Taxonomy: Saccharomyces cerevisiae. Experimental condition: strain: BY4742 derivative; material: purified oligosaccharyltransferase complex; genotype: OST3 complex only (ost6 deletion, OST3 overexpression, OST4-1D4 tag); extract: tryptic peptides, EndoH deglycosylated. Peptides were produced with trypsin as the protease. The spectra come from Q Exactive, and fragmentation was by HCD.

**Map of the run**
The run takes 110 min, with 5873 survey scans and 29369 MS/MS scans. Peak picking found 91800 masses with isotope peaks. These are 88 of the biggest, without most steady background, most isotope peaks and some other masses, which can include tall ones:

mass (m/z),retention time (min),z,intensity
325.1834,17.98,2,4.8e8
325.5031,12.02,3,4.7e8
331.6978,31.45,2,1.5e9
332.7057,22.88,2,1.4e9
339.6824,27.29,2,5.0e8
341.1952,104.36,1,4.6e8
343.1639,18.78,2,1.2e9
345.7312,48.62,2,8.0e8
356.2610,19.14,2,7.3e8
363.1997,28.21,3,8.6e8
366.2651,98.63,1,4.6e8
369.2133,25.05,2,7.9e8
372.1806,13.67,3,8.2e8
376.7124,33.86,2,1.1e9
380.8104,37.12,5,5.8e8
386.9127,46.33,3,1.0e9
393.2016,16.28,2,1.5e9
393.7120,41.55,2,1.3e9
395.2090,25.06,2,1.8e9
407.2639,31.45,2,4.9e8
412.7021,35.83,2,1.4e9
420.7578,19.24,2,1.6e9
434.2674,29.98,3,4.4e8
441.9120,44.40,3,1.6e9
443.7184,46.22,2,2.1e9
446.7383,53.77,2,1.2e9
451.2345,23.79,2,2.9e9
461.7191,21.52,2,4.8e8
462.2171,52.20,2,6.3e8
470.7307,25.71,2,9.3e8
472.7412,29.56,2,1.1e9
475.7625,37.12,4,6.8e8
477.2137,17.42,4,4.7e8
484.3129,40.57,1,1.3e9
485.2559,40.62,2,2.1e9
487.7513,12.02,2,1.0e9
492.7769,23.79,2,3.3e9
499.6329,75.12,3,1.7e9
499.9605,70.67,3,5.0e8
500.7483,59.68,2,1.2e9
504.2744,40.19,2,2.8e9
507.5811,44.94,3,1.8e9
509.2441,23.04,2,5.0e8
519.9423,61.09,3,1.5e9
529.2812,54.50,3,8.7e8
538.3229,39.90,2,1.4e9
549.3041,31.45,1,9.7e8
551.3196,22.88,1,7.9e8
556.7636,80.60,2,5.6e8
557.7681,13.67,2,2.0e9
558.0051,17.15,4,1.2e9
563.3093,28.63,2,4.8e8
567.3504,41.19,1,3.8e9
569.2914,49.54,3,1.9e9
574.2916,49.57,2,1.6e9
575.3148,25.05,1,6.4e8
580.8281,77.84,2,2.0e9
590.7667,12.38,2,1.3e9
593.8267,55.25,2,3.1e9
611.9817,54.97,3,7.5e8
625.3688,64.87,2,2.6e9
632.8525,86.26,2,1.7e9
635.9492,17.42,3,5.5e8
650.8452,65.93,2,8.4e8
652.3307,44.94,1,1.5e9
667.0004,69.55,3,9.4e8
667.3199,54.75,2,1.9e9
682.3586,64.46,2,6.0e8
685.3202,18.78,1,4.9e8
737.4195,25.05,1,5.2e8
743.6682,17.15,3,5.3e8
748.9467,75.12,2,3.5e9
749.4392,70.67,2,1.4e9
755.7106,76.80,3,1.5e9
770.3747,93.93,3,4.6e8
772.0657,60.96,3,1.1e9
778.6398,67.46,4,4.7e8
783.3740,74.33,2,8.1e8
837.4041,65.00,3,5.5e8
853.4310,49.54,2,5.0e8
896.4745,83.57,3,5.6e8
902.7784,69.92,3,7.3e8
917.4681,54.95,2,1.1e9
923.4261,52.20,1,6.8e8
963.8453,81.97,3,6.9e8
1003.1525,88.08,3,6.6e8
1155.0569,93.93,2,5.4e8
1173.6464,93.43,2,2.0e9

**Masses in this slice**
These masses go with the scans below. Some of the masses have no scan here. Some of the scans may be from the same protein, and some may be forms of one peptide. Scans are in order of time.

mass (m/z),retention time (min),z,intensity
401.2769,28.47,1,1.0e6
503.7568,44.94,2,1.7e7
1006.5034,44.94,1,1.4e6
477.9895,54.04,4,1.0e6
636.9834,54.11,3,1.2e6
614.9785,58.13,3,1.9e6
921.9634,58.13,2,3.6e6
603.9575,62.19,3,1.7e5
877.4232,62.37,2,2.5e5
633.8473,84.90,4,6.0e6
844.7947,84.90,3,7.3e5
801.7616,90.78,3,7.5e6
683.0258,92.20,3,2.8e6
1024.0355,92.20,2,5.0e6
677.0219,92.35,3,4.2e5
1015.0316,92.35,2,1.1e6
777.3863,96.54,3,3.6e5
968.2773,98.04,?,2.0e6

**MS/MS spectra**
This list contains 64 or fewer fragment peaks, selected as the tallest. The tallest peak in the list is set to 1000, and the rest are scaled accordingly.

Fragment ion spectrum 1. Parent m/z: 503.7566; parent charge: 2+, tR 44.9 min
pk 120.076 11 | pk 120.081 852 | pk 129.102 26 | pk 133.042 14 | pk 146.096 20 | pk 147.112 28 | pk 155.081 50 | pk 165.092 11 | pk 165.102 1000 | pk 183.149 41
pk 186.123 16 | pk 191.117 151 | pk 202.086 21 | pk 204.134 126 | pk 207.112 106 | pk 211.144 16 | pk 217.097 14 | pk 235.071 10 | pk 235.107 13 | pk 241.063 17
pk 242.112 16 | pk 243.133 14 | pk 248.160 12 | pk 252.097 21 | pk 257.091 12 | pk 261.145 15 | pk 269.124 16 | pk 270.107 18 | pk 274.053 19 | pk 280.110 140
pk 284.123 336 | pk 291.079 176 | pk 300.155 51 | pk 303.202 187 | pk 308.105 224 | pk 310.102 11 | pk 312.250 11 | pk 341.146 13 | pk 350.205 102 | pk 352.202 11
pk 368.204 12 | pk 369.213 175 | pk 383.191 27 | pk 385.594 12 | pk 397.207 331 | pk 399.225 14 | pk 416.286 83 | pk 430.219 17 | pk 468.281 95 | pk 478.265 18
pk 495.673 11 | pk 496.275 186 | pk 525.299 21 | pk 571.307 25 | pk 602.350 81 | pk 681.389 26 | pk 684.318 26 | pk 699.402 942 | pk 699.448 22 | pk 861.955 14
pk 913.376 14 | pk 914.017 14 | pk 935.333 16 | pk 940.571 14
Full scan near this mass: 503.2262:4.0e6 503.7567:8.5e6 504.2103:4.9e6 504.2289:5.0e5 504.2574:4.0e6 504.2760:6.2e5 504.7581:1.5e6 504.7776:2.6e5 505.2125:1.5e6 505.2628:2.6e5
Putative peptide: FC[Carbamidomethyl]PGEIVGK (prob. 99%)
Protein: Nucleoporin POM152 (POM152, P39685)
Annotated peaks:
- imm F, 120.081
- y1-H2O, 129.102
- imm C(cam), 133.042
- y1, 147.112
- int PG, 155.081
- y2-H2O, 186.123
- y2, 204.134
- int EI, 243.133
- a2, 280.110
- int PGE, 284.123
- int GEI, 300.155
- y3, 303.202
- b2, 308.105
- y7++, 350.205
- int PGEI, 397.207
- int GEIV, 399.225
- y4, 416.286
- y8++, 430.219
- int PGEIV, 496.275
- y6, 602.350
- y7-H2O, 681.389
- y7, 699.402

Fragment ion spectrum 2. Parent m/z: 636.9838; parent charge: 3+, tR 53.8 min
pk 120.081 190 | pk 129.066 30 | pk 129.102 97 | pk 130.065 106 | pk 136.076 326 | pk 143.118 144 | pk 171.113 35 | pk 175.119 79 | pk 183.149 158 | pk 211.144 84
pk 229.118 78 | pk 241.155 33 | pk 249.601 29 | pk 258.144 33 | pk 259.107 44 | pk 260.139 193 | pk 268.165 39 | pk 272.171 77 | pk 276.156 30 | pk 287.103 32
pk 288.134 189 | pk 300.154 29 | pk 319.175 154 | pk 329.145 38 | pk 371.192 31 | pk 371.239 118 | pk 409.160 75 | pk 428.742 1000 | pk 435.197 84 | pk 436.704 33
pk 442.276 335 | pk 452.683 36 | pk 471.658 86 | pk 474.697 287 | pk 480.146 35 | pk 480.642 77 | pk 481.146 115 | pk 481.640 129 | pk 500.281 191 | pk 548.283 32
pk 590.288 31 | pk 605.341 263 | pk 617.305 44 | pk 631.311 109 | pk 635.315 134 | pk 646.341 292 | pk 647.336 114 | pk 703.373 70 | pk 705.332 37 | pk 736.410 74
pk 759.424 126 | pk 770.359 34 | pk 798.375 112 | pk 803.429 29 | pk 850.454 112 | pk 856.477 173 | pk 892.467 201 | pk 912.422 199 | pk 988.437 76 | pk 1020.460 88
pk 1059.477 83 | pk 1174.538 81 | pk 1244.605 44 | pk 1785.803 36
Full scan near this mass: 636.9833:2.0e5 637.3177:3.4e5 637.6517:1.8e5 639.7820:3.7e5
Putative peptide: RYDLSYNFNVHEVPR (prob. 99%)
Protein: Nucleoporin POM152 (POM152, P39685)
Annotated peaks:
- imm F, 120.081
- imm Y, 136.076
- y1, 175.119
- y2, 272.171
- y5++, 319.175
- y3, 371.239
- b3, 435.197
- y4, 500.281
- b4, 548.283
- b5-H2O, 617.305
- parent-NH3+++, 631.311
- b5, 635.315
- b11++, 705.332
- y6, 736.410
- b6, 798.375
- y7, 850.454
- b7, 912.422
- b8, 1059.477

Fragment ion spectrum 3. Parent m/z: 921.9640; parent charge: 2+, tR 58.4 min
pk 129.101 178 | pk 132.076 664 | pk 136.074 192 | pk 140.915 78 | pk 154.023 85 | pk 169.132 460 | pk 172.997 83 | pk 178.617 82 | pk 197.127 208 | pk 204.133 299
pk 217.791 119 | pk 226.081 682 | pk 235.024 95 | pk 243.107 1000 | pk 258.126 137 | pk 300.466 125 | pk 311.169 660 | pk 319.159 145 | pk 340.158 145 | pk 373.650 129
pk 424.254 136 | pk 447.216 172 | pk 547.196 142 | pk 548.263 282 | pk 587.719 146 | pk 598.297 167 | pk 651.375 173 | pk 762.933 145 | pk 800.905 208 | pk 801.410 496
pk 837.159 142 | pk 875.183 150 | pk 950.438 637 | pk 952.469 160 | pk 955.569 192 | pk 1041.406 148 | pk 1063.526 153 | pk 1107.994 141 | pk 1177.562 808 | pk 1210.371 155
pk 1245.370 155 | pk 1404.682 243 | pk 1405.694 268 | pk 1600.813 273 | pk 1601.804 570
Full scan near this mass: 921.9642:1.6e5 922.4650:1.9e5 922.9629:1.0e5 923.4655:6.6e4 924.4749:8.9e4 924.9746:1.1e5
Putative peptide: NQPVNINLDSSITQDGK (prob. 99%)
Protein: Nucleoporin POM152 (POM152, P39685)
Annotated peaks:
- y1-H2O, 129.101
- int PV-CO, 169.132
- int PV, 197.127
- y2, 204.133
- b2-NH3, 226.081
- b2, 243.107
- int PVN, 311.169
- y3, 319.159
- b3, 340.158
- int PVNI, 424.254
- y4, 447.216
- y5, 548.263
- int PVNINL, 651.375
- y15++, 800.905
- y9, 950.438
- y10, 1063.526
- y11, 1177.562
- y13, 1404.682
- y13 isotope, 1405.694
- y15, 1600.813

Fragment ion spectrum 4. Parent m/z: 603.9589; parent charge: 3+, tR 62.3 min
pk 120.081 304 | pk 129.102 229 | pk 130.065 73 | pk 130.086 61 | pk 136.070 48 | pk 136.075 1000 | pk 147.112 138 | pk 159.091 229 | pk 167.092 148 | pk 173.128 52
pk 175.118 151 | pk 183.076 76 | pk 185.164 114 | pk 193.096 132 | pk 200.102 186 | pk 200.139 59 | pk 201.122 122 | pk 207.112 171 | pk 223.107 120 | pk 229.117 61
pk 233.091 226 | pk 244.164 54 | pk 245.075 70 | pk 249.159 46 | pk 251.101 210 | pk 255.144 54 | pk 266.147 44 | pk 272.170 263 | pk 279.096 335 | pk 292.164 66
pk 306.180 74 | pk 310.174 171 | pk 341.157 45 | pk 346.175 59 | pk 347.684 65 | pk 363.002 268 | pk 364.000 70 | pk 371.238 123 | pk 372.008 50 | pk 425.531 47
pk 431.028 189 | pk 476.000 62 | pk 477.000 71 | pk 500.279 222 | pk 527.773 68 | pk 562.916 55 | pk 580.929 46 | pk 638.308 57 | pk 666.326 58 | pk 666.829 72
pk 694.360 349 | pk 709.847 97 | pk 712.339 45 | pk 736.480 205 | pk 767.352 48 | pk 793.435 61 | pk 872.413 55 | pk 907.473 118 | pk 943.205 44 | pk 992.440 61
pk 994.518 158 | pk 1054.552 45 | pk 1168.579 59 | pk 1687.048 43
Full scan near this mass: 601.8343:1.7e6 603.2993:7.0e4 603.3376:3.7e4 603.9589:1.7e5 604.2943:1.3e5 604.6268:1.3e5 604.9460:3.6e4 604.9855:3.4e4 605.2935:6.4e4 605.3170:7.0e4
Relative to scan 2, this peptide measures about 99.07 Da lighter. Shared peaks include scan 2's y1, y2, y3 and y4.
Putative peptide: YDLSYNFNVH[Carbamidomethyl]EVPR (prob. 90%)
Protein: Nucleoporin POM152 (POM152, P39685)
Annotated peaks:
- imm F, 120.081
- imm Y, 136.075
- int LS-CO, 173.128
- y1, 175.118
- int LS, 201.122
- int DL, 229.117
- a2, 251.101
- y2-NH3, 255.144
- y2, 272.170
- b2, 279.096
- y5++, 347.684
- y3, 371.238
- y4, 500.279
- y8++, 527.773
- y10++, 666.326
- y10++ isotope, 666.829
- y5, 694.360
- y11++, 709.847
- y6, 793.435
- y7, 907.473
- y9, 1168.579

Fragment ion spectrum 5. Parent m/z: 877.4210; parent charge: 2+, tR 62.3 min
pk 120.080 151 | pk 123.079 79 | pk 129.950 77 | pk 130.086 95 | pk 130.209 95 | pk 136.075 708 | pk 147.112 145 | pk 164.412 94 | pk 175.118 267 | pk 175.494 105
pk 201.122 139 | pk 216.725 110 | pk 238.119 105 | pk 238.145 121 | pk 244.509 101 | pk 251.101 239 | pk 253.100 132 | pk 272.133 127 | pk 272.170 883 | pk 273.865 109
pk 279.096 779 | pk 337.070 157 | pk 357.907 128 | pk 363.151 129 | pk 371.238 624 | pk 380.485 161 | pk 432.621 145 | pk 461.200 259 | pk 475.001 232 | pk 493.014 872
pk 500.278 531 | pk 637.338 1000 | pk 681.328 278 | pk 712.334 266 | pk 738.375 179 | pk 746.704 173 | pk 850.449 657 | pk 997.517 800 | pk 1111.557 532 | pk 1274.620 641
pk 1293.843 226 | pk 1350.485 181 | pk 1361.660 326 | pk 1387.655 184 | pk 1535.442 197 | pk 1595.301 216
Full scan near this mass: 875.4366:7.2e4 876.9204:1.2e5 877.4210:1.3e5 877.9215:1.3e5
Putative peptide: YDLSYNFNVHEVPR selected as M+1 (prob. 99%)
Protein: Nucleoporin POM152 (POM152, P39685)
Annotated peaks:
- imm F, 120.080
- imm Y, 136.075
- y1, 175.118
- int LS, 201.122
- a2, 251.101
- y2, 272.170
- b2, 279.096
- y3, 371.238
- b4-H2O, 461.200
- y4, 500.278
- y5, 637.338
- y11++, 681.328
- y7, 850.449
- y8, 997.517
- y9, 1111.557
- y10, 1274.620
- y11, 1361.660

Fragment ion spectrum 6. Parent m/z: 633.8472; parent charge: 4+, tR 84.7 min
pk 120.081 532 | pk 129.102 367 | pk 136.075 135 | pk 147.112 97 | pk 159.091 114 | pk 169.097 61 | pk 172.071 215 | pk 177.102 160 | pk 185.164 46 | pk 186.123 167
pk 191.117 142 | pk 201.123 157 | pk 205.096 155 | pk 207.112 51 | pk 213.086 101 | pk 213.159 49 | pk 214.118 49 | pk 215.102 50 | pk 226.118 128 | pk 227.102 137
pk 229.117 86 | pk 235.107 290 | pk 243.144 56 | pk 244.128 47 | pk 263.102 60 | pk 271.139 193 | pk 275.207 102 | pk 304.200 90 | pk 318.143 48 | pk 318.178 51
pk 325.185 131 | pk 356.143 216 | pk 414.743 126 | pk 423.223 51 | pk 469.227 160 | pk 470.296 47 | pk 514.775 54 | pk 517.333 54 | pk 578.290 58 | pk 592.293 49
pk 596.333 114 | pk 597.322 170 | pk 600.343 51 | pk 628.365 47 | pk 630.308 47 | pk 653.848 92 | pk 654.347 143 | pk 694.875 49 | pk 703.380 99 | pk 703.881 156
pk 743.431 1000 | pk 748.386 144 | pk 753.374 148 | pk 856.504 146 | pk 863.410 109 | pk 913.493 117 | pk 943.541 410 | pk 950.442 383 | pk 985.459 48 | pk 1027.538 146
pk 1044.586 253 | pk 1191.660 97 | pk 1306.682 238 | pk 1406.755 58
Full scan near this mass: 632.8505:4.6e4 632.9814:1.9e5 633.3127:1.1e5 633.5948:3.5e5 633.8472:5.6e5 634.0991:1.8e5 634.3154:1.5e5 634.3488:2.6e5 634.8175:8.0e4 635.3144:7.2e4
Putative peptide: IDKITDGLGNVVDFTSLPEELKK selected as M+1 (prob. 99%)
Protein: Nucleoporin POM152 (POM152, P39685)
Annotated peaks:
- imm F, 120.081
- y1-H2O, 129.102
- y1, 147.112
- int GN, 172.071
- int NV-CO, 186.123
- a2, 201.123
- int NV, 214.118
- int VD, 215.102
- int PE, 227.102
- b2, 229.117
- int DF-CO, 235.107
- int DK, 244.128
- int DF, 263.102
- int GNV, 271.139
- y2, 275.207
- int PEE, 356.143
- int LPEE, 469.227
- b4, 470.296
- y4, 517.333
- y10++, 596.333
- int PEELK, 597.322
- y5-H2O, 628.365
- y11++, 653.848
- y18+++, 654.347
- y12++, 703.380
- y12++ isotope, 703.881
- y6, 743.431
- y7, 856.504
- b9, 913.493
- y8, 943.541
- b10, 1027.538
- y9, 1044.586
- y10, 1191.660
- y11, 1306.682

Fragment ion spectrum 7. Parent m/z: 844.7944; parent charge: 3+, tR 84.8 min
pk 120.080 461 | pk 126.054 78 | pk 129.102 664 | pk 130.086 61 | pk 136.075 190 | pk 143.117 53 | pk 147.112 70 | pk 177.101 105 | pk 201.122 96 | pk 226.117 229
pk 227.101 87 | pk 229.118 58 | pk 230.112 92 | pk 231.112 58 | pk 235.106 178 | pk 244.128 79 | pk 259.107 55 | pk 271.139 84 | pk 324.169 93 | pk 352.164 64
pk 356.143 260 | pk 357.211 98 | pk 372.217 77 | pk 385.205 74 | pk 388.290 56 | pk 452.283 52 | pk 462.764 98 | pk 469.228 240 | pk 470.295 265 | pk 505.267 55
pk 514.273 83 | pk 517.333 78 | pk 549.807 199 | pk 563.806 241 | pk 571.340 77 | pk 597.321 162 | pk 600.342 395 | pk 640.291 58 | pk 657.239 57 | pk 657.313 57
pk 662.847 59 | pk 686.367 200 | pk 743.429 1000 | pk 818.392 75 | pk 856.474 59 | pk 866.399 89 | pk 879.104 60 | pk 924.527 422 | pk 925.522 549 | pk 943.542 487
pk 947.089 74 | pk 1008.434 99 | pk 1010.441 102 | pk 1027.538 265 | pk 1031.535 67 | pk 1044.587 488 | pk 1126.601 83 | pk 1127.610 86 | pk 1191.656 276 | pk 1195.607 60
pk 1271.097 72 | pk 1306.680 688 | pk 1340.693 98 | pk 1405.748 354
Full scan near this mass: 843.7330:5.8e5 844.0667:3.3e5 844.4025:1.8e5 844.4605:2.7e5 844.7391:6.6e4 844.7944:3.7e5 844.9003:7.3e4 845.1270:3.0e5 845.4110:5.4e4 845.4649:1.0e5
Putative peptide: IDKITDGLGNVVDFTSLPEELKK selected as M+1 (prob. 99%)
Protein: Nucleoporin POM152 (POM152, P39685)
Annotated peaks:
- imm F, 120.080
- y1-H2O, 129.102
- y1-NH3, 130.086
- y1, 147.112
- a2, 201.122
- int PE, 227.101
- b2, 229.118
- int DK, 244.128
- int GNV, 271.139
- int PEE, 356.143
- b3, 357.211
- y6++, 372.217
- y3, 388.290
- b4-H2O, 452.283
- int LPEE, 469.228
- b4, 470.295
- b10-H2O++, 505.267
- b10++, 514.273
- y4, 517.333
- b11++, 563.806
- b5, 571.340
- int PEELK, 597.321
- b6, 686.367
- y6, 743.429
- b8, 856.474
- y8-H2O, 925.522
- y8, 943.542
- b10, 1027.538
- y19++, 1031.535
- y9, 1044.587
- b11, 1126.601
- b11 isotope, 1127.610
- y10, 1191.656
- y11, 1306.680
- b13, 1340.693
- y12, 1405.748

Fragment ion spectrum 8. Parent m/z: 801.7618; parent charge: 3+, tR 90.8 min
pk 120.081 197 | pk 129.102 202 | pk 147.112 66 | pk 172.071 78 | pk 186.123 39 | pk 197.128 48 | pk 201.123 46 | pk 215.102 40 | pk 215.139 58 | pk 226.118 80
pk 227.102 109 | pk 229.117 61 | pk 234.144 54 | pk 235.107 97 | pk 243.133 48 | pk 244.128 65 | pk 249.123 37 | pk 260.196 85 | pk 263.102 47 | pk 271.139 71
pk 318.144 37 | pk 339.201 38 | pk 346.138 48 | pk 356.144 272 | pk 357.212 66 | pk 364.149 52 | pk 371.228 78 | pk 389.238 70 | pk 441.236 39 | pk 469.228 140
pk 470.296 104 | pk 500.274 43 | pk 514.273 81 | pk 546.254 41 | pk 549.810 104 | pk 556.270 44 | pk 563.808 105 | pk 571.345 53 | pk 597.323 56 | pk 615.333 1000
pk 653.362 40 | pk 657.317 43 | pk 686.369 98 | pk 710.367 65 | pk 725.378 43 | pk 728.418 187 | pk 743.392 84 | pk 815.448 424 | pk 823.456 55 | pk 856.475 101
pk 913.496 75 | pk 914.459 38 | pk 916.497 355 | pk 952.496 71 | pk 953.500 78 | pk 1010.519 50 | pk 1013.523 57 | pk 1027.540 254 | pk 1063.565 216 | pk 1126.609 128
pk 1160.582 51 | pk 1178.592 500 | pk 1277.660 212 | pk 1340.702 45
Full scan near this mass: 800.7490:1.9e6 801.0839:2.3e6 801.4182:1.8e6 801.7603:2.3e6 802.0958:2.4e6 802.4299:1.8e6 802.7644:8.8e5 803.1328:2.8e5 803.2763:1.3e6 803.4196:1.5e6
Putative peptide: IDKITDGLGNVVDFTSLPEELK (prob. 99%)
Protein: Nucleoporin POM152 (POM152, P39685)
Annotated peaks:
- imm F, 120.081
- y1-H2O, 129.102
- y1, 147.112
- int GN, 172.071
- int IT-H2O, 197.128
- a2, 201.123
- int VD, 215.102
- int IT, 215.139
- int PE, 227.102
- b2, 229.117
- int DF-CO, 235.107
- int EL, 243.133
- int DK, 244.128
- int FT, 249.123
- y2, 260.196
- int DF, 263.102
- int GNV, 271.139
- b3-H2O, 339.201
- int DFT-H2O, 346.138
- int PEE, 356.144
- b3, 357.212
- int DFT, 364.149
- y3-H2O, 371.228
- y3, 389.238
- int LPEE, 469.228
- b4, 470.296
- y4-H2O, 500.274
- b10++, 514.273
- b11++, 563.808
- b5, 571.345
- y5-H2O, 597.323
- y5, 615.333
- b6, 686.369
- b7-H2O, 725.378
- y6, 728.418
- b7, 743.392
- y7, 815.448
- b8, 856.475
- b9, 913.496
- y8, 916.497
- b10-NH3, 1010.519
- b10, 1027.540
- y9, 1063.565
- b11, 1126.609
- y10-H2O, 1160.582
- y10, 1178.592
- y11, 1277.660
- b13, 1340.702

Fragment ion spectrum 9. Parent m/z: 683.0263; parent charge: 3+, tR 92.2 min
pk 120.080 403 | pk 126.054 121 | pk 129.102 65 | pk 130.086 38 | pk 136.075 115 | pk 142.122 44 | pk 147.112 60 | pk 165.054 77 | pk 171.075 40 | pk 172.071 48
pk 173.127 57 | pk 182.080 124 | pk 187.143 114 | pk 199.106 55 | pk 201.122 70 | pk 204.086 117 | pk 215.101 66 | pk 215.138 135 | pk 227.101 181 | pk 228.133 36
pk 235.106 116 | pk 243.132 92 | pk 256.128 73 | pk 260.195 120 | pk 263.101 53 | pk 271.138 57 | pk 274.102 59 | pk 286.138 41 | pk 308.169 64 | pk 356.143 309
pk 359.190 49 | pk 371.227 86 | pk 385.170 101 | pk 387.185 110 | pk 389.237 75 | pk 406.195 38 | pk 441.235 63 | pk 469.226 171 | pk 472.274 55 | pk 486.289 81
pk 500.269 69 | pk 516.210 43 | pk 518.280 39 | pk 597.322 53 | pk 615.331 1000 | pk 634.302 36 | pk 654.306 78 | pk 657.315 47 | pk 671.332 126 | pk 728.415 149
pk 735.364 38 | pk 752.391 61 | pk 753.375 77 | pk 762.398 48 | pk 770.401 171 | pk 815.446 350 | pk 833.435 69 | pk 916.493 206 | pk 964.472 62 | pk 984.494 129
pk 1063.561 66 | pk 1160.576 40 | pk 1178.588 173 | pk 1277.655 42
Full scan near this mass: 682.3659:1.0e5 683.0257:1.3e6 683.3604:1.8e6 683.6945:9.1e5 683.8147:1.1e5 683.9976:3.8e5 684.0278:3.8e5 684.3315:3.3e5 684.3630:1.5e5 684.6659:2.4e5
Compared with scan 8, this peptide measures about 356.21 Da lighter. The peaks in common include that scan's y3, y5, y6, y7, y8, y9, y10 and y11. Shifted by that mass: that scan's b5 to 215.138 (b2 here), b7 to 387.185 (b4 here), b8 to 500.269 (b5 here), b10 to 671.332 (b7 here), b11 to 770.401 (b8 here).
Putative peptide: ITDGLGNVVDFTSLPEELK (prob. 99%)
Protein: Nucleoporin POM152 (POM152, P39685)
Annotated peaks:
- imm F, 120.080
- y1-H2O, 129.102
- y1-NH3, 130.086
- y1, 147.112
- int GN, 172.071
- int SL-CO, 173.127
- a2, 187.143
- int PE-CO, 199.106
- int SL, 201.122
- int VD, 215.101
- b2, 215.138
- int PE, 227.101
- int GLG, 228.133
- int DF-CO, 235.106
- int EL, 243.132
- y2, 260.195
- int DF, 263.101
- int GNV, 271.138
- int TDG, 274.102
- int DGL, 286.138
- y5++, 308.169
- int PEE, 356.143
- a4, 359.190
- y3-H2O, 371.227
- b4, 387.185
- y3, 389.237
- int LPEE, 469.226
- a5, 472.274
- b5, 500.269
- y4, 518.280
- y5-H2O, 597.322
- y5, 615.331
- b7-NH3, 654.306
- b7, 671.332
- y6, 728.415
- b8-H2O, 752.391
- b8-NH3, 753.375
- b8, 770.401
- y7, 815.446
- y8, 916.493
- b10, 984.494
- y9, 1063.561
- y10-H2O, 1160.576
- y10, 1178.588
- y11, 1277.655

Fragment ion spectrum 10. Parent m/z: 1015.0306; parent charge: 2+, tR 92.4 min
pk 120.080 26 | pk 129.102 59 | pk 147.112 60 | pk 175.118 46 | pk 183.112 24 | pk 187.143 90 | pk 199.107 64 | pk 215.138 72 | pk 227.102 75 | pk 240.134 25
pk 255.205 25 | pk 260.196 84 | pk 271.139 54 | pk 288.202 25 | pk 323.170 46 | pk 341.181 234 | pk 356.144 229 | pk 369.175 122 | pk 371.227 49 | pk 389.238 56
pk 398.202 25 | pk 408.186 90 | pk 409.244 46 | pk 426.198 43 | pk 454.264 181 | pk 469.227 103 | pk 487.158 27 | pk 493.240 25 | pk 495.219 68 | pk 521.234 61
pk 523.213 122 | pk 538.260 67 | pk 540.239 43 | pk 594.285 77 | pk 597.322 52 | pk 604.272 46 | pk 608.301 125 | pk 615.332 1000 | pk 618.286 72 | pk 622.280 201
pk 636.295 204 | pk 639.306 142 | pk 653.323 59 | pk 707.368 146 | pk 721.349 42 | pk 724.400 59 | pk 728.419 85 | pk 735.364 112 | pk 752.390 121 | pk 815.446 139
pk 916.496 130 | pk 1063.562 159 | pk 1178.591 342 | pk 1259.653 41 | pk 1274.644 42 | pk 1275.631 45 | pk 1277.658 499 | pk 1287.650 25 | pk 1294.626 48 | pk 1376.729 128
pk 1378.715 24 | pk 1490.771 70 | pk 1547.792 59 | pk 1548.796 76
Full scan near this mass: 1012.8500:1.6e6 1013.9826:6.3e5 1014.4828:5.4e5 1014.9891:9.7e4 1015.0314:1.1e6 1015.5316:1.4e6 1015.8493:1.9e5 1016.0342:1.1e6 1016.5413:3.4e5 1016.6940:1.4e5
Relative to scan 9, the neutral mass is about 18.01 Da lighter. Shared peaks include scan 9's y3, y5, y6, y7, y8, y9, y10 and y11. Moved by the same mass: scan 9's b4 to 369.175, b7 to 653.323, b8 to 752.390.
Putative peptide: ITD[Dehydrated]GLGNVVDFTSLPEELK (prob. 85%)
Protein: Nucleoporin POM152 (POM152, P39685)
Annotated peaks:
- imm F, 120.080
- y1-H2O, 129.102
- y1, 147.112
- a2, 187.143
- int PE-CO, 199.107
- b2, 215.138
- int PE, 227.102
- y2, 260.196
- int GNV, 271.139
- a4, 341.181
- int PEE, 356.144
- b4, 369.175
- y3-H2O, 371.227
- y3, 389.238
- int LPEE, 469.227
- y5-H2O, 597.322
- y5, 615.332
- b7-NH3, 636.295
- b7, 653.323
- a8, 724.400
- y6, 728.419
- b8-NH3, 735.364
- b8, 752.390
- y7, 815.446
- y8, 916.496
- y9, 1063.562
- y10, 1178.591
- y11-H2O, 1259.653
- y11, 1277.658
- y12, 1376.729
- y13, 1490.771
- y14, 1547.792
- y14 isotope, 1548.796

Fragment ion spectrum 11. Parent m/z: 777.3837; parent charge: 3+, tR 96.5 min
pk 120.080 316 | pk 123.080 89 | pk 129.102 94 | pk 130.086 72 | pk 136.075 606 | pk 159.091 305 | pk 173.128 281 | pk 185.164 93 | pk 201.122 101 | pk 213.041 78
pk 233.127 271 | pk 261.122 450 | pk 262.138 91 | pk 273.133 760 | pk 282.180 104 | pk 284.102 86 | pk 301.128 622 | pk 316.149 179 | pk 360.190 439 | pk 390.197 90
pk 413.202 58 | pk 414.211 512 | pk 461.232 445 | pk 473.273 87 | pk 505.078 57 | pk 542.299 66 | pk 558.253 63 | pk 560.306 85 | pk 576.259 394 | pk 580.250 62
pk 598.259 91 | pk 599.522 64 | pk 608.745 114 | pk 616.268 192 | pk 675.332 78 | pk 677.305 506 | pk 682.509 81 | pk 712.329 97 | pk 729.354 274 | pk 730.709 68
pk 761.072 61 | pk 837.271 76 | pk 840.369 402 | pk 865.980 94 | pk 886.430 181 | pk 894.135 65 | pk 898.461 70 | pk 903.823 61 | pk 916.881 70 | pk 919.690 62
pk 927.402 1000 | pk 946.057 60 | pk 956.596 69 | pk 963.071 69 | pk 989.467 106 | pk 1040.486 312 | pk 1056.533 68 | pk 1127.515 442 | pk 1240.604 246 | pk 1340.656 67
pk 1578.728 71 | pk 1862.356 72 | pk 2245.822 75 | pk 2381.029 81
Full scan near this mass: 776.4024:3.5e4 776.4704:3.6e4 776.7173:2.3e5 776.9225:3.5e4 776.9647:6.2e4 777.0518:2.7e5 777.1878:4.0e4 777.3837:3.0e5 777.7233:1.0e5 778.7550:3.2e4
Putative peptide: NWISDIPYVISLSYTDAQDK selected as M+2 (prob. 50%); or NWISDIPYVISISYTDAQDK selected as M+2 (prob. 50%)
Protein: Nucleoporin POM152 (POM152, P39685)
Annotated peaks (top candidate):
- y1-H2O, 129.102
- y1-NH3, 130.086
- imm Y, 136.075
- imm W, 159.091
- int IS-CO, 173.128
- int IS, 201.122
- int PY-CO, 233.127
- int PY, 261.122
- y2, 262.138
- a2, 273.133
- b2-NH3, 284.102
- b2, 301.128
- int ISD, 316.149
- int PYV, 360.190
- y3, 390.197
- int SDIP, 413.202
- b3, 414.211
- y4, 461.232
- int IPYV, 473.273
- y5-H2O, 558.253
- int PYVIS, 560.306
- y5, 576.259
- b5-H2O, 598.259
- b5, 616.268
- y6, 677.305
- b6-NH3, 712.329
- b6, 729.354
- y7, 840.369
- y8, 927.402
- b8, 989.467
- y9, 1040.486
- y10, 1127.515
- y11, 1240.604

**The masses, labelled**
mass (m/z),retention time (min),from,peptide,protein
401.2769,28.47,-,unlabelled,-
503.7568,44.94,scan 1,FC[Carbamidomethyl]PGEIVGK,POM152
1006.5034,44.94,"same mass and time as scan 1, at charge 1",FC[Carbamidomethyl]PGEIVGK,POM152
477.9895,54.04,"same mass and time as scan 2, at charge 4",RYDLSYNFNVHEVPR,POM152
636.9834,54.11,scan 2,RYDLSYNFNVHEVPR,POM152
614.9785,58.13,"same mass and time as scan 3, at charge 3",NQPVNINLDSSITQDGK,POM152
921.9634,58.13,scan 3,NQPVNINLDSSITQDGK,POM152
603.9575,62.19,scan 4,YDLSYNFNVH[Carbamidomethyl]EVPR,POM152
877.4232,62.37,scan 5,YDLSYNFNVHEVPR selected as M+1,POM152
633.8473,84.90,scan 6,IDKITDGLGNVVDFTSLPEELKK selected as M+1,POM152
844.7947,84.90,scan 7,IDKITDGLGNVVDFTSLPEELKK selected as M+1,POM152
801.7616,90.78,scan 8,IDKITDGLGNVVDFTSLPEELK,POM152
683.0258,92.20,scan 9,ITDGLGNVVDFTSLPEELK,POM152
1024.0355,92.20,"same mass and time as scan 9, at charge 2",ITDGLGNVVDFTSLPEELK,POM152
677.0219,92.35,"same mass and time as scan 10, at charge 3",ITD[Dehydrated]GLGNVVDFTSLPEELK,POM152
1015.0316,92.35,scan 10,ITD[Dehydrated]GLGNVVDFTSLPEELK,POM152
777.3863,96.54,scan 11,NWISDIPYVISLSYTDAQDK selected as M+2 (I or L uncertain),POM152
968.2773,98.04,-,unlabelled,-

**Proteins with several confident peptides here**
- Scans 1, 2, 3, 4, 5, 6, 7, 8, 9, 10 and 11: 8 peptides of Nucleoporin POM152 (POM152, P39685). These scans cover residues 460-476, 481-518, 544-563 and 596-604 of its 1337 residues.